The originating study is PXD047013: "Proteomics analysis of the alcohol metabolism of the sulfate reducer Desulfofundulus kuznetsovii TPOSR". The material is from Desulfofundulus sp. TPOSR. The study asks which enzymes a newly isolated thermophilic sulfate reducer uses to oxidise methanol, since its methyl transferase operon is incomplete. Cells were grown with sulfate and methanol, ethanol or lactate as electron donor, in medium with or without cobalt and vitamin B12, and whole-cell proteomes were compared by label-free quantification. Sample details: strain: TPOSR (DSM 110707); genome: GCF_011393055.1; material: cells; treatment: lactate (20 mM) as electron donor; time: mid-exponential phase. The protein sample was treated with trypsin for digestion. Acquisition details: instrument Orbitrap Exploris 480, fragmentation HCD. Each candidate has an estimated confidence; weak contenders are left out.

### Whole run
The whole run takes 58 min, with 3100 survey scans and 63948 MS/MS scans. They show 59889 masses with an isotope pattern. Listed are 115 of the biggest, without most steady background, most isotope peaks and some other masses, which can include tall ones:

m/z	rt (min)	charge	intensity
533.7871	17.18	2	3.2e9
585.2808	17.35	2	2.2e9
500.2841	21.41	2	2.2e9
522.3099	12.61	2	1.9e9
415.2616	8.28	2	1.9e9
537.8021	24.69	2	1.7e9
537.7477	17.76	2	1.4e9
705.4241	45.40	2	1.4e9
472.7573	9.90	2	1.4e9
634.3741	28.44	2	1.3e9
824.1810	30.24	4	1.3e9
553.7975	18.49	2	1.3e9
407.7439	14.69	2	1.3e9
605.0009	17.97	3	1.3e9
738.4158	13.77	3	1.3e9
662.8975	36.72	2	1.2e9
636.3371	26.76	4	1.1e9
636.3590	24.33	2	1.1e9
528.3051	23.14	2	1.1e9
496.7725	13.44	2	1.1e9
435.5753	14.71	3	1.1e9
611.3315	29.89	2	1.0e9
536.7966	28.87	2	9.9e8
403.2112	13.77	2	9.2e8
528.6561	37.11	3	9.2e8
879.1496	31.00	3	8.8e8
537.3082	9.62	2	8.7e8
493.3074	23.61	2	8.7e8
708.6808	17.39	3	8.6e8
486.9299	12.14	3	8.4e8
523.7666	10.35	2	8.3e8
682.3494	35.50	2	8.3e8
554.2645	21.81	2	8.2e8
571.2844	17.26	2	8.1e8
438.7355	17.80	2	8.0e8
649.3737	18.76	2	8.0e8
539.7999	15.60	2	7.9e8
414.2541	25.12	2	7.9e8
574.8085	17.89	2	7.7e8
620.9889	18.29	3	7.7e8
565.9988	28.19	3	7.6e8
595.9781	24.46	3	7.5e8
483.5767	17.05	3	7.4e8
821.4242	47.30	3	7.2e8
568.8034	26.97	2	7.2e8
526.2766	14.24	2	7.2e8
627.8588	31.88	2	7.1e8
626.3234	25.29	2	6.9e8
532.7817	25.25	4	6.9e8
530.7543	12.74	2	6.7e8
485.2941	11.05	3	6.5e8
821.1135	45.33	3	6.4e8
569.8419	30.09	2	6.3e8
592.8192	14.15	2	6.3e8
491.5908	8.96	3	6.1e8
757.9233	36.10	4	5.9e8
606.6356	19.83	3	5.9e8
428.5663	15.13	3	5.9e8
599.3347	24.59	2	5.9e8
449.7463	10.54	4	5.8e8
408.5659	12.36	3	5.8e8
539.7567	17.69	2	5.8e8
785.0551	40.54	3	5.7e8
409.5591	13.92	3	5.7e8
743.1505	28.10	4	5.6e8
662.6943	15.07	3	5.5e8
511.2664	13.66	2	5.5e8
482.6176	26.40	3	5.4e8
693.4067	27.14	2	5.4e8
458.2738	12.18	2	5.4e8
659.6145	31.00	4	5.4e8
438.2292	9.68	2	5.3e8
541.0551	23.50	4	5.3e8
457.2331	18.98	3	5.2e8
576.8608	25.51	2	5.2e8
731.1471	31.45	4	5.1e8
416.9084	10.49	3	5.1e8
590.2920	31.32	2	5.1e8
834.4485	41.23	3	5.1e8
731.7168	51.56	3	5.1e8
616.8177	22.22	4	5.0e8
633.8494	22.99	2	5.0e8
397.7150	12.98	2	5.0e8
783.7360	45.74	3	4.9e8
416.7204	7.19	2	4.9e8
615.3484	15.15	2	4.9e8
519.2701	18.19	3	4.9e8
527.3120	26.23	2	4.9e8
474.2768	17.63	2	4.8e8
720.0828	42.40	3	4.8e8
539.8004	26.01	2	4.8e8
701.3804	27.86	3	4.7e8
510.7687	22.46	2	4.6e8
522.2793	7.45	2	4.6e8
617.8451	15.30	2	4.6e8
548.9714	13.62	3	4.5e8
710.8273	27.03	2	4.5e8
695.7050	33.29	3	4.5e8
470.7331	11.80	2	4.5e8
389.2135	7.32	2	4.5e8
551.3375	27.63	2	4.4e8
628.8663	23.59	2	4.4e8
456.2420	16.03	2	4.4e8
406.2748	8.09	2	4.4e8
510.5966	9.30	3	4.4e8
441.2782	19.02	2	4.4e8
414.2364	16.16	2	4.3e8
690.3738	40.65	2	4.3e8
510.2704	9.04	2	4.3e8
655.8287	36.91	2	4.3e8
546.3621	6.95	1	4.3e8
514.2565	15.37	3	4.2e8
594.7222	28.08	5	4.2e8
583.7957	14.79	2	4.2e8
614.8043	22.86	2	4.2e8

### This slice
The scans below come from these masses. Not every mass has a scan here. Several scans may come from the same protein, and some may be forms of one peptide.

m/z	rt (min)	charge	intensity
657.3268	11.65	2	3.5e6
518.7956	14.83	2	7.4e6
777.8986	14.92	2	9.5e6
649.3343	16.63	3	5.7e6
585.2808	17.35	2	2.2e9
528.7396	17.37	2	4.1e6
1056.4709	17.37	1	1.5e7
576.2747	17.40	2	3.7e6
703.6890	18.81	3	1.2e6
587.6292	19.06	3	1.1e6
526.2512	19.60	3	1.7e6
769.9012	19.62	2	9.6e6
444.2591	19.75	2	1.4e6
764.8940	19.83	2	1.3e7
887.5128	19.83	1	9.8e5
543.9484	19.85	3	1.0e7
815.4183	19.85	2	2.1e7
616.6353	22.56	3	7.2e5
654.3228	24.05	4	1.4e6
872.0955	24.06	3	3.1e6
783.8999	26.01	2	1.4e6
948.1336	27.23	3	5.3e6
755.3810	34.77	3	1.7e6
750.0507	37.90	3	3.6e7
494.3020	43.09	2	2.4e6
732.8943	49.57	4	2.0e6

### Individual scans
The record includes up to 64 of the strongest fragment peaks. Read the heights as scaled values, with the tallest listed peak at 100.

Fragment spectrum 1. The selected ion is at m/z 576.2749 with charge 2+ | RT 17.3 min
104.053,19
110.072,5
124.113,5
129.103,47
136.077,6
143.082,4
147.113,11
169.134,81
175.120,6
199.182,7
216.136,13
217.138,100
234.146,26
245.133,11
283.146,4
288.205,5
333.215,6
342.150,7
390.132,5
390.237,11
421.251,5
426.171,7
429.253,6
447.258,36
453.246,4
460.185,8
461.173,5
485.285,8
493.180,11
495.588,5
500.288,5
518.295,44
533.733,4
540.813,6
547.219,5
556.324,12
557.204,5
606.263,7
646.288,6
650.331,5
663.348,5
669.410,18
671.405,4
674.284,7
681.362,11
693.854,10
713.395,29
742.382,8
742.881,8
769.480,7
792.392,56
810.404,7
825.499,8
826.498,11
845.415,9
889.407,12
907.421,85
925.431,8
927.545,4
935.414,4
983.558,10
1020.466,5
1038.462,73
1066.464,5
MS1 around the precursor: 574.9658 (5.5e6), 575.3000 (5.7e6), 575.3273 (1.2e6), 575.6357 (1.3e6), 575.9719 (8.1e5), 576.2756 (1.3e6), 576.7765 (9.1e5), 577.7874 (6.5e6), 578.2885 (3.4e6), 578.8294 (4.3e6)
Peak annotations:
217.14 a2+
907.42 y9+
1038.46 y10+
792.39 y8-H2O+
129.10 y1-H2O+
518.30 y6+
447.26 y5+
234.15 y2+
104.05 Imm-M
216.14 y2-H2O+
889.41 y9-H2O+
147.11 y1+
390.24 y4+
245.13 b2+
681.36 y7+
342.15 b3+
810.40 y8+
136.08 Imm-Y
429.25 y5-H2O+
333.22 y3+
663.35 y7-H2O+
390.13 int(D[Dehydrated]EY)
500.29 y6-H2O+
Best candidate: IMD[Dehydrated]EYAGGVSK
Estimated probability: 0.80
Runners-up: IMDE[Dehydrated]YAGGVSK 0.10
Protein: Adenylylsulfate reductase subunit A (SAMN02745219_03058, A0A1M6L506, Desulfofundulus thermosubterraneus)

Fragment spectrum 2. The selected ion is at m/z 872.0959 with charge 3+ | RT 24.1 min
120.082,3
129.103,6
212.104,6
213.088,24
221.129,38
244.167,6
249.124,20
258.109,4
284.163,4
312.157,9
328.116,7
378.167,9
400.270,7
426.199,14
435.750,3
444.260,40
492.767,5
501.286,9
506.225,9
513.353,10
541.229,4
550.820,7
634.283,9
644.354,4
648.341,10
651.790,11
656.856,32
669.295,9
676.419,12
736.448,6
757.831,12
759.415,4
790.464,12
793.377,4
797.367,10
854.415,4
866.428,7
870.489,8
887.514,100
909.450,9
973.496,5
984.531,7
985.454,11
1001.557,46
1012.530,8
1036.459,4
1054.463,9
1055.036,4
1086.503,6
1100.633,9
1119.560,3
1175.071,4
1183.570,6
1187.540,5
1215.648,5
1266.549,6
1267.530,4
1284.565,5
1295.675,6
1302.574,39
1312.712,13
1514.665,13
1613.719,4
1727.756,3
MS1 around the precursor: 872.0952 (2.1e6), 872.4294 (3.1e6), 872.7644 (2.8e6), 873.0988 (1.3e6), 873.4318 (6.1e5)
Peak annotations:
887.51 y7+
1001.56 y8+
444.26 y7++
1302.57 b11+
221.13 a2+
656.86 y11++
213.09 int(DP)
249.12 b2+
426.20 int(PDVN)
1514.67 b13+
1312.71 y11+
676.42 y5+
790.46 y6+
757.83 b13++
651.79 b11++
985.45 b8+
513.35 y4+
648.34 y11-NH3++
506.23 b4+
501.29 y8++
1100.63 y9+
669.30 b5+
909.45 y16++
378.17 b3+
312.16 int(PDV)
870.49 y7-NH3+
984.53 y8-NH3+
328.12 int(DPD)
400.27 y3+
550.82 y9++
866.43 prec-NH3+++
1183.57 y20++
244.17 y2+
1295.68 y11-NH3+
129.10 y1-H2O+
212.10 int(NP)
1086.50 b9+
973.50 y17++
492.77 y8-NH3++
1215.65 y10+
1187.54 b10+
1284.57 b11-H2O+
644.35 int(PNYIR)
1055.04 y18++
854.42 b7+
258.11 int(EQ)
1613.72 b14+
1175.07 y20-NH3++
435.75 y7-NH3++
1727.76 b15+
120.08 Imm-F
Best candidate: TFEQYKGMTTDPDVNPNYIRPK
Estimated probability: 0.99
Protein: Adenylylsulfate reductase subunit A (SAMN02745219_03058, A0A1M6L506, Desulfofundulus thermosubterraneus)

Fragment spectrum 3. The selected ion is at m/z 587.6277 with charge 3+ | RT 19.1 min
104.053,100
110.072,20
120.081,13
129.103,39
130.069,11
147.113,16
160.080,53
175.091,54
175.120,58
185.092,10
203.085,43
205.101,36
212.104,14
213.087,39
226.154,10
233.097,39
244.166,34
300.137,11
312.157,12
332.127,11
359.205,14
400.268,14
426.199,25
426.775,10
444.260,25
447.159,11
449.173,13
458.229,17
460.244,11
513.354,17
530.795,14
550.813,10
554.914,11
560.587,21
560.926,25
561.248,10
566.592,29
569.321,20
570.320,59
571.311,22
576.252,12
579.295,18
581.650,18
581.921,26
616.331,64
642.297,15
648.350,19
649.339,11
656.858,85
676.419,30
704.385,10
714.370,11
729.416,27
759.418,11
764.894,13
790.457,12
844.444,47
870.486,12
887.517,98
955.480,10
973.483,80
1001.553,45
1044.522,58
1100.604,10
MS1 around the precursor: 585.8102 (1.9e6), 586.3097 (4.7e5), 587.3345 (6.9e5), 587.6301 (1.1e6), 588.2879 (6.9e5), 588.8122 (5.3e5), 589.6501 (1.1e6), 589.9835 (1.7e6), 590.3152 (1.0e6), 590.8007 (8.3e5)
Compared with scan 2, this peptide measures about 853.40 Da lighter. Shared peaks include scan 2's y4+, y5+, y6+, y7+, y7++, y8+, y9++ and y11++. Shifted by that mass: scan 2's b9+ to 233.10 (b2+ here), b11+ to 449.17 (b4+ here).
Peak annotations:
104.05 Imm-M
887.52 y7+
656.86 y11++
1001.55 y8+
233.10 b2+
129.10 y1-H2O+
205.10 a2+
244.17 y2+
676.42 y5+
444.26 y7++
426.20 int(PDVN)
648.35 y11-NH3++
513.35 y4+
147.11 y1+
400.27 y3+
764.89 y13++
449.17 b4+
790.46 y6+
312.16 int(PDV)
870.49 y7-NH3+
714.37 y12++
226.15 y2-H2O+
550.81 y9++
Best candidate: MTTDPDVNPNYIRPK
Estimated probability: 0.99
Protein: Adenylylsulfate reductase subunit A (SAMN02745219_03058, A0A1M6L506, Desulfofundulus thermosubterraneus)

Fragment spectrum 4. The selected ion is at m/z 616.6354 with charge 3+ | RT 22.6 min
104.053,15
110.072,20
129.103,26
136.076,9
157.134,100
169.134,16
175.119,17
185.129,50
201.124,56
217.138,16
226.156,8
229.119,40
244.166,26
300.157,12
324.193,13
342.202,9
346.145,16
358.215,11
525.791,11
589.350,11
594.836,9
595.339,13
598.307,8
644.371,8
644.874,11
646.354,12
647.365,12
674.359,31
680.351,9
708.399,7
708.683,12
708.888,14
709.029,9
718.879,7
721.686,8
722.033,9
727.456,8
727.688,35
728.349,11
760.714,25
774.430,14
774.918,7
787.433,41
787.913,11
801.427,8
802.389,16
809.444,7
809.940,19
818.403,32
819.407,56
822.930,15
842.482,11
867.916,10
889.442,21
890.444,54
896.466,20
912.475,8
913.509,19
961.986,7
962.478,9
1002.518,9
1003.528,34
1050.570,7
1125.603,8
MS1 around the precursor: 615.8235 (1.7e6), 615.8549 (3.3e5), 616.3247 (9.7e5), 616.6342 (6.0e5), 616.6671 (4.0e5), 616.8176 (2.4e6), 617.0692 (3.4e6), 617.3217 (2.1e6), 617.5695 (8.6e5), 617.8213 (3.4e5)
Peak annotations:
129.10 y1-H2O+
217.14 a2+
802.39 y15++
104.05 Imm-M
525.79 y10-H2O++
867.92 y16++
680.35 y13++
136.08 Imm-Y
912.48 y8+
1125.60 y11+
1050.57 y10-H2O+
Best candidate: IMDEYAGGVSKSFTTNK
Estimated probability: 0.90
Protein: Adenylylsulfate reductase subunit A (SAMN02745219_03058, A0A1M6L506, Desulfofundulus thermosubterraneus)

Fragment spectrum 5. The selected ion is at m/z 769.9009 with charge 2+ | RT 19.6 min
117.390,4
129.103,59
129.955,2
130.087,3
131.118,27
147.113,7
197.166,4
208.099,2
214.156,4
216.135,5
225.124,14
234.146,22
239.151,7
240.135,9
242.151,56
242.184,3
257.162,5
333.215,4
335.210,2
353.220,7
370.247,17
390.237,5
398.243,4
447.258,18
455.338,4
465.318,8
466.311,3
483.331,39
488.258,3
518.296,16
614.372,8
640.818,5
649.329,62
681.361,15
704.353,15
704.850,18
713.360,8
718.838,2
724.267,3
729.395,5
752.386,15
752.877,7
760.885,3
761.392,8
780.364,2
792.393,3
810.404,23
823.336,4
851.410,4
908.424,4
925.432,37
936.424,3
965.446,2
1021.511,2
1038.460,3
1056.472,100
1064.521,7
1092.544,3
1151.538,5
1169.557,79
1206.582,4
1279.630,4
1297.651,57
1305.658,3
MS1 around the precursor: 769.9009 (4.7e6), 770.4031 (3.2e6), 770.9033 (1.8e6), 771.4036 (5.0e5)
Peak annotations:
1056.47 y10+
1169.56 y11+
649.33 y12++
129.10 y1-H2O+
1297.65 y12+
242.15 b2+
483.33 b4+
925.43 y9+
810.40 y8+
234.15 y2+
447.26 y5+
704.85 y13-NH3++
370.25 b3+
518.30 y6+
681.36 y7+
704.35 y13-H2O++
225.12 b2-NH3+
465.32 b4-H2O+
761.39 prec-NH3++
713.36 y13++
614.37 b5+
147.11 y1+
353.22 b3-NH3+
390.24 y4+
1151.54 y11-H2O+
729.40 b6+
216.14 y2-H2O+
640.82 y12-NH3++
257.16 int(QK)
214.16 a2+
333.22 y3+
455.34 a4+
1206.58 b11+
1279.63 y12-H2O+
1038.46 y10-H2O+
792.39 y8-H2O+
1305.66 b12+
488.26 int(KIMD)
130.09 y1-NH3+
1092.54 b9+
1021.51 b8+
Best candidate: LQKIMDEYAGGVSK
Estimated probability: 0.99
Protein: Adenylylsulfate reductase subunit A (SAMN02745219_03058, A0A1M6L506, Desulfofundulus thermosubterraneus)

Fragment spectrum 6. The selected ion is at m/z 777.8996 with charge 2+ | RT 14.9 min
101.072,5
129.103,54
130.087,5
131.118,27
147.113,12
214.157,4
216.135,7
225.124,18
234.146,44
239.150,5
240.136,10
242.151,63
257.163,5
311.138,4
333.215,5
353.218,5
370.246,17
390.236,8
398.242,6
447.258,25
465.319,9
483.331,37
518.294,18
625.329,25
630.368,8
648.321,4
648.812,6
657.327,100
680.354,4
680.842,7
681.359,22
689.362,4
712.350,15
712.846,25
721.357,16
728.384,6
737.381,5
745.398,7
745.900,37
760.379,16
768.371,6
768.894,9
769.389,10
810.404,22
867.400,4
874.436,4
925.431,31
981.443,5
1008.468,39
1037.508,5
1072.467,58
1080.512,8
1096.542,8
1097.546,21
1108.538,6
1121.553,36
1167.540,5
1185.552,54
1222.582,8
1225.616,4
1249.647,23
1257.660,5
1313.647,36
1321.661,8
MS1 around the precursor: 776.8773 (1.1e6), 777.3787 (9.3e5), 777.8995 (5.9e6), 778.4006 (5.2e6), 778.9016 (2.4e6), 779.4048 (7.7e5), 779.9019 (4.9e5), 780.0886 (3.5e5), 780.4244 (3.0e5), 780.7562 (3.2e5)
Relative to scan 5, the neutral mass is about 16.00 Da heavier. The peaks in common include that scan's y2+, y3+, y4+, y5+, y6+, y7+, y8+ and y9+. Shifted by that mass: that scan's b5+ to 630.37, b6+ to 745.40, b8+ to 1037.51, b9+ to 1108.54, b11+ to 1222.58.
Peak annotations:
657.33 y12++
242.15 b2+
1072.47 y10+
129.10 y1-H2O+
1185.55 y11+
234.15 y2+
1008.47 y10-CH4SO+
483.33 b4+
745.90 prec-CH4SO++
1121.55 y11-CH4SO+
1313.65 y12+
925.43 y9+
712.85 y13-NH3++
625.33 y12-CH4SO++
447.26 y5+
1249.65 y12-CH4SO+
681.36 y7+
810.40 y8+
225.12 b2-NH3+
518.29 y6+
370.25 b3+
721.36 y13++
712.35 y13-H2O++
147.11 y1+
769.39 prec-NH3++
768.89 prec-H2O++
465.32 b4-H2O+
390.24 y4+
1222.58 b11+
630.37 b5+
1321.66 b12+
216.14 y2-H2O+
745.40 b6+
648.81 y12-NH3++
1108.54 b9+
353.22 b3-NH3+
130.09 y1-NH3+
1037.51 b8+
257.16 int(QK)
101.07 Imm-Q
333.22 y3+
1167.54 y11-H2O+
1257.66 b12-CH4SO+
214.16 a2+
874.44 b7+
689.36 y13-CH4SO++
648.32 y12-H2O++
Best candidate: LQKIM[Oxidation]DEYAGGVSK
Estimated probability: 0.99
Protein: Adenylylsulfate reductase subunit A (SAMN02745219_03058, A0A1M6L506, Desulfofundulus thermosubterraneus)

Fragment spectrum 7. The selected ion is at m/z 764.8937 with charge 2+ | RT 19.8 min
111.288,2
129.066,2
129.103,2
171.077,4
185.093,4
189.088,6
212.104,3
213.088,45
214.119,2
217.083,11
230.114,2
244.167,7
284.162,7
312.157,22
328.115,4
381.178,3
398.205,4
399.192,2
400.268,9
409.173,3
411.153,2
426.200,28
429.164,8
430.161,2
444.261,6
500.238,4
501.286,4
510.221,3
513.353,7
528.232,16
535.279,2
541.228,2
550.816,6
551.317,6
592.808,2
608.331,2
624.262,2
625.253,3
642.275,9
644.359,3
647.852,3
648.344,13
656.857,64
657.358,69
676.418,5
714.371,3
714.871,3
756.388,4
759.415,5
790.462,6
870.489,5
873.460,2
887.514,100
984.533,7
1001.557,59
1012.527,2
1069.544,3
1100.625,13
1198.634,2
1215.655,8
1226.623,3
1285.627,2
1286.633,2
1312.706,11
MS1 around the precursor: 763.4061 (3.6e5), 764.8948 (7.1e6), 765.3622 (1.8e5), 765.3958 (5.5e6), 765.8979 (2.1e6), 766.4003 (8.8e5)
Against scan 3, the neutral mass is about 232.09 Da lighter. Recurring here: that scan's y5+, y6+, y7+, y7++, y8+, y9++, y11++ and y12++. Moved by the same mass: scan 3's b4+ to 217.08 (b2+ here).
Peak annotations:
887.51 y7+
657.36 y11++ isotope
656.86 y11++
1001.56 y8+
213.09 int(DP)
426.20 int(PDVN)
312.16 int(PDV)
528.23 b5+
648.34 y11-NH3++
1100.63 y9+
1312.71 y11+
217.08 b2+
400.27 y3+
642.28 b6+
1215.66 y10+
429.16 b4+
513.35 y4+
244.17 y2+
984.53 y8-NH3+
551.32 y9++ isotope
790.46 y6+
444.26 y7++
189.09 a2+
550.82 y9++
676.42 y5+
870.49 y7-NH3+
328.12 int(DPD)
185.09 int(DP-CO)
501.29 y8++
756.39 prec-NH3++
500.24 a5+
510.22 b5-H2O+
714.87 y12++ isotope
212.10 int(NP)
714.37 y12++
647.85 y11-H2O++
625.25 b6-NH3+
411.15 b4-H2O+
624.26 b6-H2O+
129.10 y1-H2O+
1286.63 b11+ isotope
1285.63 b11+
608.33 y10++
214.12 int(VN)
1198.63 y10-NH3+
Best candidate: TDPDVNPNYIRPK
Estimated probability: 0.99
Protein: Adenylylsulfate reductase subunit A (SAMN02745219_03058, A0A1M6L506, Desulfofundulus thermosubterraneus)

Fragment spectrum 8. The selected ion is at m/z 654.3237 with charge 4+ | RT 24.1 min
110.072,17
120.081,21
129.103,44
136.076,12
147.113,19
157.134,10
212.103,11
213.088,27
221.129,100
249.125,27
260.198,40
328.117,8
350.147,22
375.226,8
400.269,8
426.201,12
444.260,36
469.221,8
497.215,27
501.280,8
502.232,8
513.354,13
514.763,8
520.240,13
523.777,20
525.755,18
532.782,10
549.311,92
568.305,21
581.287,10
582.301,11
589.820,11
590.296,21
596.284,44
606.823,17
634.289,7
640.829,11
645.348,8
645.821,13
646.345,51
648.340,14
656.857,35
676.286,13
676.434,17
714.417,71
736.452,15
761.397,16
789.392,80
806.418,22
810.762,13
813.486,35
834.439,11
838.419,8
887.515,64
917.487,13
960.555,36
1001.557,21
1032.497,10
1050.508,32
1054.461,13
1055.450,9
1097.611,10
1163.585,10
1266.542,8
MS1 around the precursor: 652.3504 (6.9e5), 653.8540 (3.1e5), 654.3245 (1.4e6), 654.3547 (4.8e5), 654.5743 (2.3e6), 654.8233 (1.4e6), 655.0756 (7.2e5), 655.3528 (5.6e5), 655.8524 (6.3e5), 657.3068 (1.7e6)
Same neutral mass as scan 2, in a different charge state and at about the same time. The peaks in common include scan 2's b2+, y3+, y4+, y7+, y7++, y8+, y8++ and y11++.
Peak annotations:
221.13 a2+
789.39 y20+++
887.52 y7+
129.10 y1-H2O+
444.26 y7++
656.86 y11++
249.13 b2+
806.42 y14-H2O++
120.08 Imm-F
1001.56 y8+
147.11 y1+
648.34 y11-NH3++
513.35 y4+
136.08 Imm-Y
426.20 int(PDVN)
501.28 y8++
838.42 y21+++
328.12 int(DPD)
400.27 y3+
Best candidate: TFEQYKGMTTDPDVNPNYIRPK
Estimated probability: 0.90
Protein: Adenylylsulfate reductase subunit A (SAMN02745219_03058, A0A1M6L506, Desulfofundulus thermosubterraneus)

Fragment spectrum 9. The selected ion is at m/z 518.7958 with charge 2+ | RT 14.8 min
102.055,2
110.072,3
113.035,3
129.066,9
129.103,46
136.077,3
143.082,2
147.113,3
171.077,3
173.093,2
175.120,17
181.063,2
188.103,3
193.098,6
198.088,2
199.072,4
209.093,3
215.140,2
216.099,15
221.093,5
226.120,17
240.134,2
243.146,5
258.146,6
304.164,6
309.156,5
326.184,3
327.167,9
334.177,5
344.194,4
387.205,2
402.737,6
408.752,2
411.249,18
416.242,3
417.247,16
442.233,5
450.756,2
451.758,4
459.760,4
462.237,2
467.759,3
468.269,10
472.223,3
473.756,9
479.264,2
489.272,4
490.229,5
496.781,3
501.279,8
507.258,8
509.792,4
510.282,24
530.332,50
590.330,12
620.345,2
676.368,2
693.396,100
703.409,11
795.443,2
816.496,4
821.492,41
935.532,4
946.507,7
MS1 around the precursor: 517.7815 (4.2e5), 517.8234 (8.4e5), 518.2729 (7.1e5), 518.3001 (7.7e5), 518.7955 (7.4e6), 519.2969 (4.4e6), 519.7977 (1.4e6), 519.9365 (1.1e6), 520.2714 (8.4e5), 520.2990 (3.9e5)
Peak annotations:
693.40 y5+
530.33 y4+
821.49 y6+
510.28 prec-NH3++
411.25 y6++
175.12 y1+
417.25 y3+
216.10 b2+
468.27 y7++
327.17 b3-NH3+
507.26 b4+
402.74 y6-NH3++
304.16 y2+
490.23 b4-NH3+
243.15 int(NK)
459.76 y7-NH3++
509.79 prec-H2O++
199.07 b2-NH3+
935.53 y7+
344.19 b3+
136.08 Imm-Y
326.18 b3-H2O+
188.10 a2+
479.26 a4+
620.35 b5+
676.37 y5-NH3+
102.06 Imm-E
198.09 b2-H2O+
Best candidate: TNKYLLER
Estimated probability: 0.99
Protein: Adenylylsulfate reductase subunit A (SAMN02745219_03058, A0A1M6L506, Desulfofundulus thermosubterraneus)

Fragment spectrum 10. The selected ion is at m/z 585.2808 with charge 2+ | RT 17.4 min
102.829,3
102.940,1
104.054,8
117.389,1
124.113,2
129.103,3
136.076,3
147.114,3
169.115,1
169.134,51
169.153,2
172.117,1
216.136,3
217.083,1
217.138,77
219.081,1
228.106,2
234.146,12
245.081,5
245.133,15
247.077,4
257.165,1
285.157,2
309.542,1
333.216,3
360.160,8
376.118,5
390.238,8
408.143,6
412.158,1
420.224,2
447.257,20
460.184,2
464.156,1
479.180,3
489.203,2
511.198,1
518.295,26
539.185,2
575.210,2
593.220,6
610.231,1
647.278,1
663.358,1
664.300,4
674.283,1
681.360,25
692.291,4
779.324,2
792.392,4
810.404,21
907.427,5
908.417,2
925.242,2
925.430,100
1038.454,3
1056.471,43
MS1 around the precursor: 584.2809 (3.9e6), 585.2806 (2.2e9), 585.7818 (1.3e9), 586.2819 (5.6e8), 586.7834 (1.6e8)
Compared with scan 5, this peptide measures about 369.24 Da lighter. The peaks in common include that scan's y3+, y4+, y5+, y6+, y7+, y8+, y9+ and y10+. Shifted by that mass: that scan's b5+ to 245.13 (b2+ here), b6+ to 360.16 (b3+ here).
Peak annotations:
925.43 y9+
217.14 a2+
1056.47 y10+
518.30 y6+
681.36 y7+
810.40 y8+
447.26 y5+
245.13 b2+
234.15 y2+
104.05 Imm-M
360.16 b3+
390.24 y4+
408.14 int(DEY)
376.12 int(MDE)
907.43 y9-H2O+
792.39 y8-H2O+
247.08 int(MD)
1038.45 y10-H2O+
333.22 y3+
479.18 int(DEYA)
147.11 y1+
216.14 y2-H2O+
129.10 y1-H2O+
136.08 Imm-Y
489.20 b4+
539.19 int(MDEY)
285.16 int(AGGV)
219.08 int(MD-CO)
Best candidate: IMDEYAGGVSK
Estimated probability: 0.99
Protein: Adenylylsulfate reductase subunit A (SAMN02745219_03058, A0A1M6L506, Desulfofundulus thermosubterraneus)

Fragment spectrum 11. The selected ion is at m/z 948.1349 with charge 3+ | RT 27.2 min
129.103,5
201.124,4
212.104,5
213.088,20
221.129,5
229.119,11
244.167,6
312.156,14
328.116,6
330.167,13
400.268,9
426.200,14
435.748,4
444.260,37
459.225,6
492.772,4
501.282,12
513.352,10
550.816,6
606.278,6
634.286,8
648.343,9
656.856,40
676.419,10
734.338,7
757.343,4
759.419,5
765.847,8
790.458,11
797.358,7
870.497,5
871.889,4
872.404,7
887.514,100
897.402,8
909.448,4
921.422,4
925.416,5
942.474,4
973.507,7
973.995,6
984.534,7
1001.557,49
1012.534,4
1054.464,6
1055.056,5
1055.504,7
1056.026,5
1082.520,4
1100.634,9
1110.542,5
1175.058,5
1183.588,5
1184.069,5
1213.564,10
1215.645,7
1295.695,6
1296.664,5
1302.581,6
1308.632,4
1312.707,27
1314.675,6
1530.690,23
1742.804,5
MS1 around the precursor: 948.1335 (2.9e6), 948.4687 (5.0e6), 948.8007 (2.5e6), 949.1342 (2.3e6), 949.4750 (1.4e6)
Against scan 2, the neutral mass is about 228.12 Da heavier. The peaks in common include scan 2's y9+, y9++, y10+, y11+, y11++, y16++, y17++ and y20++. Shifted by that mass: that scan's b3+ to 606.28 (b5+ here), b4+ to 734.34 (b6+ here), b5+ to 897.40 (b7+ here), b7+ to 1082.52 (b9+ here), b8+ to 1213.56 (b10+ here).
Peak annotations:
887.51 y7+
1001.56 y8+
656.86 y11++
444.26 y7++
1312.71 y11+
1530.69 b13+
213.09 int(DP)
312.16 b3-H2O+
426.20 int(PDVN)
330.17 b3+
501.28 y8++
229.12 b2+
790.46 y6+
513.35 y4+
676.42 y5+
1213.56 b10+
1100.63 y9+
648.34 y11-NH3++
400.27 y3+
897.40 b7+
765.85 b13++
734.34 b6+
984.53 y8-NH3+
973.51 y17++
1215.65 y10+
328.12 int(DPD)
606.28 b5+
244.17 y2+
459.23 b4-H2O+
550.82 y9++
129.10 y1-H2O+
1183.59 y20++
212.10 int(NP)
1110.54 y19-NH3++
1175.06 y20-NH3++
492.77 y8-NH3++
909.45 y16++
201.12 a2+
921.42 b16++
871.89 b15++
435.75 y7-NH3++
1082.52 b9+
Best candidate: LDTFEQYKGMTTDPDVNPNYIRPK
Estimated probability: 0.99
Protein: Adenylylsulfate reductase subunit A (SAMN02745219_03058, A0A1M6L506, Desulfofundulus thermosubterraneus)

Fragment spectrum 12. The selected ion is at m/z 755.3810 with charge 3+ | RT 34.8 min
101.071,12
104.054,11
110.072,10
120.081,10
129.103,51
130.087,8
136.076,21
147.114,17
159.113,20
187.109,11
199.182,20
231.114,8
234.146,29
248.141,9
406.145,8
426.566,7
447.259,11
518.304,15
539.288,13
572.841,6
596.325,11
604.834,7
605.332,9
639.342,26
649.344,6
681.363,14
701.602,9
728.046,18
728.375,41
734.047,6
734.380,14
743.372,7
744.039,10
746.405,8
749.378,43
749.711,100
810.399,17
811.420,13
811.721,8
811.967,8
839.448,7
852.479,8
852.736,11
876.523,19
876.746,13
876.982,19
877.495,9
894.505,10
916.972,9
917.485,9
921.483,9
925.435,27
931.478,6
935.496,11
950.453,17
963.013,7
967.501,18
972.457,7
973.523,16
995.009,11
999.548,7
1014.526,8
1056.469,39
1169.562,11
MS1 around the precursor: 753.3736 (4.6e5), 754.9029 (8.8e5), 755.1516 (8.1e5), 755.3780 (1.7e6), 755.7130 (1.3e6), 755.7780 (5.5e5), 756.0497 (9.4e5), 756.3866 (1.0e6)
Compared with scan 6, this peptide measures about 709.34 Da heavier. Shared peaks include scan 6's y1+, y2+, y5+, y6+, y7+, y8+ and y9+.
Peak annotations:
749.71 prec-NH3+++
129.10 y1-H2O+
749.38 prec-H2O+++
1056.47 y10+
234.15 y2+
925.44 y9+
136.08 Imm-Y
967.50 b7+
147.11 y1+
810.40 y8+
950.45 b7-NH3+
518.30 y6+
734.38 prec-CH4SO+++ isotope
681.36 y7+
539.29 b8-H2O++
101.07 a1+
596.33 b9-NH3++
187.11 y4-NH3++
995.01 y17++
104.05 Imm-M
447.26 y5+
1169.56 y11+
120.08 Imm-F
605.33 b9++ isotope
248.14 a2+
921.48 y16++
406.15 b3-NH3+
130.09 y1-NH3+
963.01 y17-CH4SO++
604.83 b9++
839.45 y15-NH3++
734.05 prec-CH4SO+++
Best candidate: QFM[Oxidation]FRLQKIMDEYAGGVSK
Estimated probability: 0.99
Protein: Adenylylsulfate reductase subunit A (SAMN02745219_03058, A0A1M6L506, Desulfofundulus thermosubterraneus)

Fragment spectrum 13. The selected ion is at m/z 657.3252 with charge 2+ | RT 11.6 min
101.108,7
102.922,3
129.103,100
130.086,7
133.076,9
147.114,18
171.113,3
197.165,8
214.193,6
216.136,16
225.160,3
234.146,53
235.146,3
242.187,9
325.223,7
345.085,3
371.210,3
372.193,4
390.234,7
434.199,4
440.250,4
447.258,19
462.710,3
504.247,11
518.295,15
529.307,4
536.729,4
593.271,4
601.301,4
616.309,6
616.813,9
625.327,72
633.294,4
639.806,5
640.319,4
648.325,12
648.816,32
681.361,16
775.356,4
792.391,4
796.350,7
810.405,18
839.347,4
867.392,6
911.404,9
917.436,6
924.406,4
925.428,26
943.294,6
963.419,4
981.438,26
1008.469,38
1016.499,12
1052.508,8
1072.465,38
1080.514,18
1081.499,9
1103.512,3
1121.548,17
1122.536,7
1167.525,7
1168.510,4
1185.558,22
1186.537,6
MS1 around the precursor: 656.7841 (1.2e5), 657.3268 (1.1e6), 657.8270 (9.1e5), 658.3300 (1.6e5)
Against scan 6, this peptide measures about 241.15 Da lighter. Recurring here: that scan's y4+, y5+, y6+, y7+, y8+, y9+, y10+ and y11+. Moved by the same mass: that scan's b4+ to 242.19 (b2+ here), b6+ to 504.25 (b4+ here), b7+ to 633.29 (b5+ here), b8+ to 796.35 (b6+ here), b9+ to 867.39 (b7+ here).
Peak annotations:
129.10 y1-H2O+
625.33 prec-CH4SO++
234.15 y2+
1072.47 y10+
1008.47 y10-CH4SO+
648.82 prec-NH3++
925.43 y9+
981.44 b9+
1185.56 y11+
447.26 y5+
147.11 y1+
810.41 y8+
1080.51 b10+
1121.55 y11-CH4SO+
681.36 y7+
216.14 y2-H2O+
518.30 y6+
648.33 prec-H2O++
504.25 b4+
242.19 b2+
1052.51 a10+
101.11 a1+
130.09 y1-NH3+
1167.53 b11+
325.22 b3-CH4SO+
390.23 y4+
796.35 b6+
867.39 b7+
917.44 b9-CH4SO+
214.19 a2+
434.20 b7++
593.27 y11++
792.39 y8-H2O+
963.42 b9-H2O+
924.41 b8+
536.73 y10++
372.19 b3-NH3+
633.29 b5+
1168.51 y11-NH3+
440.25 b4-CH4SO+
225.16 b2-NH3+
462.71 b8++
371.21 b3-H2O+
Best candidate: KIM[Oxidation]DEYAGGVSK
Estimated probability: 0.99
Protein: Adenylylsulfate reductase subunit A (SAMN02745219_03058, A0A1M6L506, Desulfofundulus thermosubterraneus)

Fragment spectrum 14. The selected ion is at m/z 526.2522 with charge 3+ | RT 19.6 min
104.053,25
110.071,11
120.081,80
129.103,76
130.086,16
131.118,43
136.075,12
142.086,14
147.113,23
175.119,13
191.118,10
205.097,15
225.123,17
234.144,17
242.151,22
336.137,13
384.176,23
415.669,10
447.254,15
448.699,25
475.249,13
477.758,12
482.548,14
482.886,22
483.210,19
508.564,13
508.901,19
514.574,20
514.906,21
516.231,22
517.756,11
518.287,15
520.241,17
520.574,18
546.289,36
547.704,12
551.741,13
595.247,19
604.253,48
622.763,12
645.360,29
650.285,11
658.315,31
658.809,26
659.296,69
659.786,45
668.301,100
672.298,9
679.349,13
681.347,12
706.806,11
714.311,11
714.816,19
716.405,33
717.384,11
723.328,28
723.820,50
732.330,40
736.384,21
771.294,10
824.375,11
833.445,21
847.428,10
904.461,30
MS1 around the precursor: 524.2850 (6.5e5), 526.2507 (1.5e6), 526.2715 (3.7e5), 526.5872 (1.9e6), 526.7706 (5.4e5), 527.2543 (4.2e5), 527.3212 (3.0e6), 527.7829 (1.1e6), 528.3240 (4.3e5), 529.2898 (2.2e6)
Against scan 5, this peptide measures about 37.95 Da heavier. Shared peaks include scan 5's b2+, y1+, y2+, y5+, y6+ and y7+. Shifted by that mass, divided by the ion's charge: that scan's y12++ to 668.30, y13++ to 732.33.
Peak annotations:
668.30 y12++
129.10 y1-H2O+
659.30 y12-H2O++
723.82 y13-NH3++
604.25 y11++
659.79 y12-NH3++
732.33 y13++
723.33 y13-H2O++
448.70 b7++
104.05 Imm-M
384.18 b6++
147.11 y1+
242.15 b2+
595.25 y11-H2O++
520.57 prec-NH3+++
234.14 y2+
225.12 b2-NH3+
520.24 prec-H2O+++
130.09 y1-NH3+
447.25 y5+
518.29 y6+
622.76 b11++
547.70 y10++
681.35 y7+
136.08 Imm-Y
706.81 b13-H2O++
672.30 b12++
Best candidate: LQKIMDEYAGGVSK with a calcium ion in place of two protons (+37.947 Da) (unlocalised)
Estimated probability: 0.90
Protein: Adenylylsulfate reductase subunit A (SAMN02745219_03058, A0A1M6L506, Desulfofundulus thermosubterraneus)

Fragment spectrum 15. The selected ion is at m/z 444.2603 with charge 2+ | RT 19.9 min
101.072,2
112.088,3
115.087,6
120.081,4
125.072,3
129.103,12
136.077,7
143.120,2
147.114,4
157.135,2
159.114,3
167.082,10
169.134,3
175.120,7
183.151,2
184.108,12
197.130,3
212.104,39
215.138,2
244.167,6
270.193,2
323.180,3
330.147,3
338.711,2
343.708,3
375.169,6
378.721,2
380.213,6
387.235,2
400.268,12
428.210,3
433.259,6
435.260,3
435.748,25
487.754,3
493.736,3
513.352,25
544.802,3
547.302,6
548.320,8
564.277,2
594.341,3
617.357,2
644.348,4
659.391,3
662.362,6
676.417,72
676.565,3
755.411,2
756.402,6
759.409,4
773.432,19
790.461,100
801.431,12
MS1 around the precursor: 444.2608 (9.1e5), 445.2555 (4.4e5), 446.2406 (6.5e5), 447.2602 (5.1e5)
Relative to scan 7, the neutral mass is about 641.27 Da lighter. Shared peaks include scan 7's y2+, y3+, y4+, y5+ and y6+. Moved by the same mass: that scan's b11+ to 644.35 (b5+ here).
Peak annotations:
790.46 y6+
676.42 y5+
212.10 b2+
435.75 prec-NH3++
513.35 y4+
773.43 y6-NH3+
184.11 a2+
400.27 y3+
129.10 y1-H2O+
136.08 Imm-Y
547.30 int(NYIR)
375.17 b3+
433.26 int(YIR)
244.17 y2+
147.11 y1+
644.35 b5+
435.26 prec-H2O++
659.39 y5-NH3+
112.09 Imm-R-NH3
338.71 y5++
270.19 int(IR)
Best candidate: PNYIRPK
Estimated probability: 0.99
Protein: Adenylylsulfate reductase subunit A (SAMN02745219_03058, A0A1M6L506, Desulfofundulus thermosubterraneus)

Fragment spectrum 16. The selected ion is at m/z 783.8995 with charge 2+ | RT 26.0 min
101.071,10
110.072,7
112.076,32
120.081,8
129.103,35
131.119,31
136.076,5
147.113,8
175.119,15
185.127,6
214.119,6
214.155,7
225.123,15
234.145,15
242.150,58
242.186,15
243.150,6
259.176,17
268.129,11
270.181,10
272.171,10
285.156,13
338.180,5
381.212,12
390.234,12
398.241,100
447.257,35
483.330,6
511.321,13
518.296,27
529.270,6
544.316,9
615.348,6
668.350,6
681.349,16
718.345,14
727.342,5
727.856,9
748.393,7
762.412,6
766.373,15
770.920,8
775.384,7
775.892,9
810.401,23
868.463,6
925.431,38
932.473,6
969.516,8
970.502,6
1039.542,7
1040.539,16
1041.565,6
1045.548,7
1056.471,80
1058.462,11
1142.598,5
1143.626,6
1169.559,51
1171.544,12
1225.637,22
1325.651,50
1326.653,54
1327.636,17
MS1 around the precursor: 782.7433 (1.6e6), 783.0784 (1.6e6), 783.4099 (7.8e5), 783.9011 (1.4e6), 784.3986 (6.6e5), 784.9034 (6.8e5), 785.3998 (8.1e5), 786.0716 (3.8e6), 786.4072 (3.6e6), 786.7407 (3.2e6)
Against scan 5, this peptide measures about 28.00 Da heavier. The peaks in common include that scan's y4+, y5+, y6+, y7+, y8+, y9+, y10+ and y11+. Moved by the same mass, divided by the ion's charge: scan 5's b3+ to 398.24, b4+ to 511.32, y12+ to 1325.65, y13++ to 727.34.
Peak annotations:
398.24 b3+
1056.47 y10+
242.15 b2+
1326.65 y12+ isotope
1169.56 y11+
1325.65 y12+
925.43 y9+
129.10 y1-H2O+
447.26 y5+
518.30 y6+
810.40 y8+
681.35 y7+
242.19 int(K[Formyl]I-CO)
234.15 y2+
225.12 b2-NH3+
718.35 y13-H2O++
285.16 int(QK[Formyl])
511.32 b4+
381.21 b3-NH3+
390.23 y4+
101.07 Imm-Q
270.18 int(K[Formyl]I)
775.89 prec-NH3++ isotope
147.11 y1+
214.16 a2+
775.38 prec-NH3++
214.12 int(GGV)
483.33 a4+
136.08 Imm-Y
727.34 y13++
Best candidate: LQK[Formyl]IMDEYAGGVSK
Estimated probability: 0.90
Protein: Adenylylsulfate reductase subunit A (SAMN02745219_03058, A0A1M6L506, Desulfofundulus thermosubterraneus)

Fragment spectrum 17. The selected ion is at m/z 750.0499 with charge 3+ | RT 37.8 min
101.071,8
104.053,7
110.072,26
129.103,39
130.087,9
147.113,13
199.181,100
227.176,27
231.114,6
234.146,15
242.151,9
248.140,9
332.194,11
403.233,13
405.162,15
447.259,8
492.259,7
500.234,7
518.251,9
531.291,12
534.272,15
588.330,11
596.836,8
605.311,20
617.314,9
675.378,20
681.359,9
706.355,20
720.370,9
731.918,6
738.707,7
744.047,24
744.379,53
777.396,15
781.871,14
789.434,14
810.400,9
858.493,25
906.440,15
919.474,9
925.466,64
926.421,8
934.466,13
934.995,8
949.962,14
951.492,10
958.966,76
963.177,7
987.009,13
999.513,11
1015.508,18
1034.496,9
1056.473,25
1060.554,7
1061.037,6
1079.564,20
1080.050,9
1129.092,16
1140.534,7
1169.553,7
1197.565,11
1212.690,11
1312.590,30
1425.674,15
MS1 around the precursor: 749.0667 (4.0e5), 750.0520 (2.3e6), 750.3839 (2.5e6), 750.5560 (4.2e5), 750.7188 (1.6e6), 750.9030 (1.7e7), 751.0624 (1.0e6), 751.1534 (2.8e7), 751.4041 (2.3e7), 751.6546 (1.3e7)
Relative to scan 12, this peptide measures about 15.99 Da lighter. Recurring here: that scan's y1+, y2+, y5+, y7+, y8+, y10+ and y11+. Moved by the same mass, divided by the ion's charge: that scan's b7+ to 951.49, b9++ to 596.84, y17++ to 987.01.
Peak annotations:
744.38 prec-NH3+++
129.10 y1-H2O+
1056.47 y10+
744.05 prec-H2O+++
234.15 y2+
949.96 b16-NH3++
934.47 b7-NH3+
987.01 y17++
147.11 y1+
531.29 b8-H2O++
588.33 b9-NH3++
951.49 b7+
810.40 y8+
248.14 a2+
130.09 y1-NH3+
681.36 y7+
101.07 a1+
447.26 y5+
596.84 b9++
1169.55 y11+
104.05 Imm-M
Best candidate: QFMFRLQKIMDEYAGGVSK
Estimated probability: 0.99
Protein: Adenylylsulfate reductase subunit A (SAMN02745219_03058, A0A1M6L506, Desulfofundulus thermosubterraneus)

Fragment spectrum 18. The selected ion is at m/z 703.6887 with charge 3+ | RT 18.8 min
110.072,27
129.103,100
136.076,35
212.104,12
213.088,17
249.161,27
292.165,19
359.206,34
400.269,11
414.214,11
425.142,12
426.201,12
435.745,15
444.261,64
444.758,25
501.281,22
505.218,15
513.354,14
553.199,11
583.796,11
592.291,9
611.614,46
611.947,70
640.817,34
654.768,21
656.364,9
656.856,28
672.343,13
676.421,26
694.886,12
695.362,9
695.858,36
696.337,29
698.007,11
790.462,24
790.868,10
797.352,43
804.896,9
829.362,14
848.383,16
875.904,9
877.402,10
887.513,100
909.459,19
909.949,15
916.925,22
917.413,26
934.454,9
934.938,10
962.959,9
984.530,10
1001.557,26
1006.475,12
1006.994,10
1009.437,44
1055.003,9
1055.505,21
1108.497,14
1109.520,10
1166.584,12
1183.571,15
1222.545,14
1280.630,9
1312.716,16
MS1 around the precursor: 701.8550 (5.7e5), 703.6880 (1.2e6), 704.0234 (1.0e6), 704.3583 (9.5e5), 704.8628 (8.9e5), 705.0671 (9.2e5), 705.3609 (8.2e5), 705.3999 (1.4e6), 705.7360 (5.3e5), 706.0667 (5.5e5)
Compared with scan 3, this peptide measures about 348.18 Da heavier. Recurring here: that scan's y3+, y4+, y5+, y6+, y7+, y7++, y8+ and y11++. Moved by the same mass: scan 3's b4+ to 797.35 (b7+ here).
Peak annotations:
129.10 y1-H2O+
887.51 y7+
444.26 y7++
1009.44 b9+
797.35 b7+
136.08 Imm-Y
656.86 y11++
676.42 y5+
1001.56 y8+
790.46 y6+
501.28 y8++
909.46 y16++
292.17 b2+
213.09 int(DP)
1312.72 y11+
435.75 y7-NH3++
505.22 b9++
1222.55 b11+
1108.50 b10+
513.35 y4+
212.10 int(NP)
426.20 int(PDVN)
698.01 prec-NH3+++
400.27 y3+
984.53 y8-NH3+
Best candidate: YKGMTTDPDVNPNYIRPK
Estimated probability: 0.99
Protein: Adenylylsulfate reductase subunit A (SAMN02745219_03058, A0A1M6L506, Desulfofundulus thermosubterraneus)

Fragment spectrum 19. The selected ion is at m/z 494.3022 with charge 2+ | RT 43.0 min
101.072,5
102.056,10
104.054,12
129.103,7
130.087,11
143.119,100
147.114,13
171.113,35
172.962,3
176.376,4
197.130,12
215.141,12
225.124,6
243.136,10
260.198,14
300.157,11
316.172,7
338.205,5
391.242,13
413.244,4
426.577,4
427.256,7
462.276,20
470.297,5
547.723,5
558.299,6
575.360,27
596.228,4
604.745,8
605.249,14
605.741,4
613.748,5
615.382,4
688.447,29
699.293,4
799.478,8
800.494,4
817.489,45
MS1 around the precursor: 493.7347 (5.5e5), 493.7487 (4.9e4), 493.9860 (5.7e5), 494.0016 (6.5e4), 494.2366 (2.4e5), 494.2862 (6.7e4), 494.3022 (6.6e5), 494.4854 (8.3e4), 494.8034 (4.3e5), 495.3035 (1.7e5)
Peak annotations:
143.12 a2+
817.49 y7+
171.11 b2+
688.45 y6+
575.36 y5+
462.28 y4+
260.20 y2+
147.11 y1+
391.24 y3+
104.05 Imm-M
215.14 int(LE-CO)
130.09 y1-NH3+
300.16 b3+
102.06 Imm-E
243.14 int(LE)
799.48 y7-H2O+
129.10 y1-H2O+
427.26 int(ELLA)
316.17 int(LAM)
225.12 int(LE-H2O)
413.24 b4+
Best candidate: GLELLAMLK
Estimated probability: 0.99
Protein: Adenylylsulfate reductase subunit A (SAMN02745219_03058, A0A1M6L506, Desulfofundulus thermosubterraneus)

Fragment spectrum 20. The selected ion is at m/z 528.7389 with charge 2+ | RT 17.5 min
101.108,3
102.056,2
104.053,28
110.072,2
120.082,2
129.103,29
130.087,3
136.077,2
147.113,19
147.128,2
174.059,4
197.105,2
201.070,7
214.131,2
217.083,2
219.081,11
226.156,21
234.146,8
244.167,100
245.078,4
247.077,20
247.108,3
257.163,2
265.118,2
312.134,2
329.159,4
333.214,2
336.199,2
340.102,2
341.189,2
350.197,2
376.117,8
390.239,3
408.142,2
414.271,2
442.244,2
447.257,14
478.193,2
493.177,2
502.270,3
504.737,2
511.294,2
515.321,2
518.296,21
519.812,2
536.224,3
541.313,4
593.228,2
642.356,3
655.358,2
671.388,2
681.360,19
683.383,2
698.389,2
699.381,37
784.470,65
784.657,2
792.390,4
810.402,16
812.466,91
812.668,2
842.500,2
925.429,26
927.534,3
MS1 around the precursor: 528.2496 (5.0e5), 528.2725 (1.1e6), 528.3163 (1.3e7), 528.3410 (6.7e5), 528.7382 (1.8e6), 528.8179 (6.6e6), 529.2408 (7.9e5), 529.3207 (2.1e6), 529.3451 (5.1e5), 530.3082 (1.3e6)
Relative to scan 10, the neutral mass is about 113.08 Da lighter. The two peak together, so the shorter may have broken off the longer in the ion source. Recurring here: that scan's y2+, y3+, y4+, y5+, y6+, y7+, y8+ and y9+. Moved by the same mass: scan 10's b3+ to 247.08 (b2+ here), b4+ to 376.12 (b3+ here).
Peak annotations:
129.10 y1-H2O+
104.05 Imm-M
925.43 y9+
518.30 y6+
247.08 b2+
681.36 y7+
147.11 y1+
810.40 y8+
447.26 y5+
219.08 a2+
234.15 y2+
376.12 b3+
792.39 y8-H2O+
130.09 y1-NH3+
101.11 Imm-K
390.24 y4+
102.06 Imm-E
333.21 y3+
408.14 int(DEY)
136.08 Imm-Y
Best candidate: MDEYAGGVSK
Estimated probability: 0.99
Protein: Adenylylsulfate reductase subunit A (SAMN02745219_03058, A0A1M6L506, Desulfofundulus thermosubterraneus)

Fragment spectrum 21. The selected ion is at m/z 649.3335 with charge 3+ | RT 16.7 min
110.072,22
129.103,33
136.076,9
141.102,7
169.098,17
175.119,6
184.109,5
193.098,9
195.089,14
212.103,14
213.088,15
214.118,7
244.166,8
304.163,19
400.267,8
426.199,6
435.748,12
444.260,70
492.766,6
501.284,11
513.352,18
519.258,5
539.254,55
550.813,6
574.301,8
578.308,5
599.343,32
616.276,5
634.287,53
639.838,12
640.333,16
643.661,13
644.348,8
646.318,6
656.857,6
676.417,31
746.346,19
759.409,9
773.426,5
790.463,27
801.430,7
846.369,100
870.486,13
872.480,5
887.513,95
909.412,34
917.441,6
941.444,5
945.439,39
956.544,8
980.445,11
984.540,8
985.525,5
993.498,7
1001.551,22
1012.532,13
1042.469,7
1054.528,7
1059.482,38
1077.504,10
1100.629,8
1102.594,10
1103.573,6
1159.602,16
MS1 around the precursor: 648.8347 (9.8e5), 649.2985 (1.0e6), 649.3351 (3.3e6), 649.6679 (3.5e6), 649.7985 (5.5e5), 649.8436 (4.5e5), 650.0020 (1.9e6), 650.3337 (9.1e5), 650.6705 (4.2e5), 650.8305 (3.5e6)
Compared with scan 18, this peptide measures about 163.07 Da lighter. Recurring here: scan 18's y4+, y5+, y6+, y7+, y7++, y8+, y8++ and y11++. Moved by the same mass: that scan's b7+ to 634.29 (b6+ here), b9+ to 846.37 (b8+ here), b10+ to 945.44 (b9+ here), b11+ to 1059.48 (b10+ here).
Peak annotations:
846.37 b8+
887.51 y7+
444.26 y7++
634.29 b6+
945.44 b9+
1059.48 b10+
129.10 y1-H2O+
676.42 y5+
790.46 y6+
1001.55 y8+
513.35 y4+
169.10 b2-NH3+
213.09 int(DP)
212.10 int(NP)
643.66 prec-NH3+++
870.49 y7-NH3+
435.75 y7-NH3++
501.28 y8++
136.08 Imm-Y
244.17 y2+
400.27 y3+
1100.63 y9+
984.54 y8-NH3+
1042.47 b10-NH3+
214.12 int(VN)
426.20 int(PDVN)
917.44 a9+
656.86 y11++
492.77 y8-NH3++
550.81 y9++
773.43 y6-NH3+
519.26 b5+
184.11 int(NP-CO)
616.28 b6-H2O+
Best candidate: KGMTTDPDVNPNYIRPK
Estimated probability: 0.99
Protein: Adenylylsulfate reductase subunit A (SAMN02745219_03058, A0A1M6L506, Desulfofundulus thermosubterraneus)

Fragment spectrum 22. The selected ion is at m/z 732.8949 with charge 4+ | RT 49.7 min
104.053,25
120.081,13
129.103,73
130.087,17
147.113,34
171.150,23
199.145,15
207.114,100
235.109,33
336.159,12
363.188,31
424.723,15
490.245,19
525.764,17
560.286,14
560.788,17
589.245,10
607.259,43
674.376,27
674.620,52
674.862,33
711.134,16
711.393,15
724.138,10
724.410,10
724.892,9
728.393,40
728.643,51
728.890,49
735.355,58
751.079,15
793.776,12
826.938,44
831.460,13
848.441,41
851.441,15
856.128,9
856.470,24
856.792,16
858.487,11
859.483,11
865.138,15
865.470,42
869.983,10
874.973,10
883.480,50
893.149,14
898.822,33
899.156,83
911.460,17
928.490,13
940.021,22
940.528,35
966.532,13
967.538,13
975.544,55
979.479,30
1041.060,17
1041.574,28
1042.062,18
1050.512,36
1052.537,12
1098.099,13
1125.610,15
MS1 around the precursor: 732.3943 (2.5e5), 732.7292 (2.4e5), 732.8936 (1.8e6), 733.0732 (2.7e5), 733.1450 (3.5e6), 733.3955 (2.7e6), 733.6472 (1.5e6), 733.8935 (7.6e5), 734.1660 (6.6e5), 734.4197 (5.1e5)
Peak annotations:
207.11 a2+
899.16 y23+++ isotope
129.10 y1-H2O+
735.36 y6+
975.54 b17++
728.64 prec-NH3++++
883.48 b15++
728.89 prec-NH3++++ isotope
826.94 b14++
607.26 y5+
865.47 y22+++ isotope
848.44 y7+
728.39 prec-H2O++++
1050.51 y9+
940.53 b16++ isotope
147.11 y1+
898.82 y23+++
235.11 b2+
363.19 y3+
979.48 y8+
104.05 Imm-M
856.47 b22+++ isotope
940.02 b16++
490.25 y8++
525.76 y9++
1041.06 b18++
130.09 y1-NH3+
711.13 y24++++
424.72 y7++
865.14 y22+++
1125.61 y19++
966.53 b17-H2O++
831.46 y21+++
120.08 Imm-F
336.16 b3+
589.25 y5-H2O+
874.97 b15-NH3++
856.13 b22+++
Best candidate: SFTTNKYLLERGLELLAMLKEDSEK
Estimated probability: 0.99
Protein: Adenylylsulfate reductase subunit A (SAMN02745219_03058, A0A1M6L506, Desulfofundulus thermosubterraneus)

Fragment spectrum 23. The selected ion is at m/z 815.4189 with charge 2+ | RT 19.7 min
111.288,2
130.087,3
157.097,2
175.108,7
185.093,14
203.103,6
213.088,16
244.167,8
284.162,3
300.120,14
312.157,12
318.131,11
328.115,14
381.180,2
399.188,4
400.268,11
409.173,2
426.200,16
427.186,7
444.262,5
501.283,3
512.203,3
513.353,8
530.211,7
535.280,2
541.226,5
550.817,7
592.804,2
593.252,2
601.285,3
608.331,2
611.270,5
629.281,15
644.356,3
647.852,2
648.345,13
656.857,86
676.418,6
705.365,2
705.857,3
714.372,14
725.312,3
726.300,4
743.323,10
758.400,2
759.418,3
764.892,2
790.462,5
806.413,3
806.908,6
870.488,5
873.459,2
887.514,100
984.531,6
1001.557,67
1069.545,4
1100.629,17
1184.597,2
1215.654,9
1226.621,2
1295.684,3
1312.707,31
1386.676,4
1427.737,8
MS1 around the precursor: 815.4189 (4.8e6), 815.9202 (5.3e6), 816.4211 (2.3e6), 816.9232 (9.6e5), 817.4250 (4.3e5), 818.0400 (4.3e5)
Relative to scan 7, this peptide measures about 101.05 Da heavier. The two peak together, so the shorter may have broken off the longer in the ion source. Recurring here: scan 7's y8++, y9+, y9++, y10+, y10++, y11+, y11++ and y12++. Moved by the same mass: scan 7's b2+ to 318.13 (b3+ here), b4+ to 530.21 (b5+ here), b5+ to 629.28 (b6+ here), b6+ to 743.32 (b7+ here), b11+ to 1386.68 (b12+ here).
Peak annotations:
887.51 y7+
656.86 y11++
1001.56 y8+
1312.71 y11+
1100.63 y9+
426.20 int(PDVN)
213.09 int(DP)
629.28 b6+
714.37 y12++
300.12 b3-H2O+
328.12 int(DPD)
185.09 b2-H2O+
648.35 y11-NH3++
312.16 int(PDV)
318.13 b3+
400.27 y3+
743.32 b7+
1215.65 y10+
1427.74 y12+
513.35 y4+
244.17 y2+
175.11 a2+
427.19 int(DPDV)
530.21 b5+
550.82 y9++
203.10 b2+
984.53 y8-NH3+
676.42 y5+
806.91 prec-NH3++
611.27 b6-H2O+
790.46 y6+
870.49 y7-NH3+
444.26 y7++
726.30 b7-NH3+
1386.68 b12+
501.28 y8++
130.09 y1-NH3+
806.41 prec-H2O++
725.31 b7-H2O+
705.86 y12-NH3++
644.36 int(PNYIR)
512.20 b5-H2O+
1295.68 y11-NH3+
601.29 a6+
764.89 y13++
647.85 y11-H2O++
608.33 y10++
705.37 y12-H2O++
Best candidate: TTDPDVNPNYIRPK
Estimated probability: 0.99
Protein: Adenylylsulfate reductase subunit A (SAMN02745219_03058, A0A1M6L506, Desulfofundulus thermosubterraneus)

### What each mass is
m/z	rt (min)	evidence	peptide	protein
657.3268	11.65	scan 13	KIM[Oxidation]DEYAGGVSK	Adenylylsulfate reductase subunit A (A0A1M6L506)
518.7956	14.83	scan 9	TNKYLLER	Adenylylsulfate reductase subunit A (A0A1M6L506)
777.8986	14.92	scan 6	LQKIM[Oxidation]DEYAGGVSK	Adenylylsulfate reductase subunit A (A0A1M6L506)
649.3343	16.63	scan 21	KGMTTDPDVNPNYIRPK	Adenylylsulfate reductase subunit A (A0A1M6L506)
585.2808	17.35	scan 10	IMDEYAGGVSK	Adenylylsulfate reductase subunit A (A0A1M6L506)
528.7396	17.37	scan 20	MDEYAGGVSK	Adenylylsulfate reductase subunit A (A0A1M6L506)
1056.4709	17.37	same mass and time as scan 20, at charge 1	MDEYAGGVSK	Adenylylsulfate reductase subunit A (A0A1M6L506)
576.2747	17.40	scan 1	IMD[Dehydrated]EYAGGVSK (site uncertain)	Adenylylsulfate reductase subunit A (A0A1M6L506)
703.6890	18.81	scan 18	YKGMTTDPDVNPNYIRPK	Adenylylsulfate reductase subunit A (A0A1M6L506)
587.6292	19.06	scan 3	MTTDPDVNPNYIRPK	Adenylylsulfate reductase subunit A (A0A1M6L506)
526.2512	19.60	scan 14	LQKIMDEYAGGVSK and a calcium ion in place of two protons (+37.947 Da), position not fixed by the fragments	Adenylylsulfate reductase subunit A (A0A1M6L506)
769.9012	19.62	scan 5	LQKIMDEYAGGVSK	Adenylylsulfate reductase subunit A (A0A1M6L506)
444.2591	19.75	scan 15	PNYIRPK	Adenylylsulfate reductase subunit A (A0A1M6L506)
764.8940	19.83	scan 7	TDPDVNPNYIRPK	Adenylylsulfate reductase subunit A (A0A1M6L506)
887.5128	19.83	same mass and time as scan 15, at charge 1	PNYIRPK	Adenylylsulfate reductase subunit A (A0A1M6L506)
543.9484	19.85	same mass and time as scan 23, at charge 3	TTDPDVNPNYIRPK	Adenylylsulfate reductase subunit A (A0A1M6L506)
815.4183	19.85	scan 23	TTDPDVNPNYIRPK	Adenylylsulfate reductase subunit A (A0A1M6L506)
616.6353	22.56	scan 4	IMDEYAGGVSKSFTTNK	Adenylylsulfate reductase subunit A (A0A1M6L506)
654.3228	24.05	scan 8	TFEQYKGMTTDPDVNPNYIRPK	Adenylylsulfate reductase subunit A (A0A1M6L506)
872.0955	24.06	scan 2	TFEQYKGMTTDPDVNPNYIRPK	Adenylylsulfate reductase subunit A (A0A1M6L506)
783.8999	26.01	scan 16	LQK[Formyl]IMDEYAGGVSK	Adenylylsulfate reductase subunit A (A0A1M6L506)
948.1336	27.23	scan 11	LDTFEQYKGMTTDPDVNPNYIRPK	Adenylylsulfate reductase subunit A (A0A1M6L506)
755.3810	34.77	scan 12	QFM[Oxidation]FRLQKIMDEYAGGVSK	Adenylylsulfate reductase subunit A (A0A1M6L506)
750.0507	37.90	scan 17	QFMFRLQKIMDEYAGGVSK	Adenylylsulfate reductase subunit A (A0A1M6L506)
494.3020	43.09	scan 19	GLELLAMLK	Adenylylsulfate reductase subunit A (A0A1M6L506)
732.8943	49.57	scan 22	SFTTNKYLLERGLELLAMLKEDSEK	Adenylylsulfate reductase subunit A (A0A1M6L506)

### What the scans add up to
- Scans 1, 2, 3, 4, 5, 6, 7, 8, 9, 10, 11, 12, 13, 14, 15, 16, 17, 18, 19, 20, 21, 22 and 23: 17 peptides of Adenylylsulfate reductase subunit A (SAMN02745219_03058, A0A1M6L506, Desulfofundulus thermosubterraneus). These scans cover residues 479-546 of its 627 residues.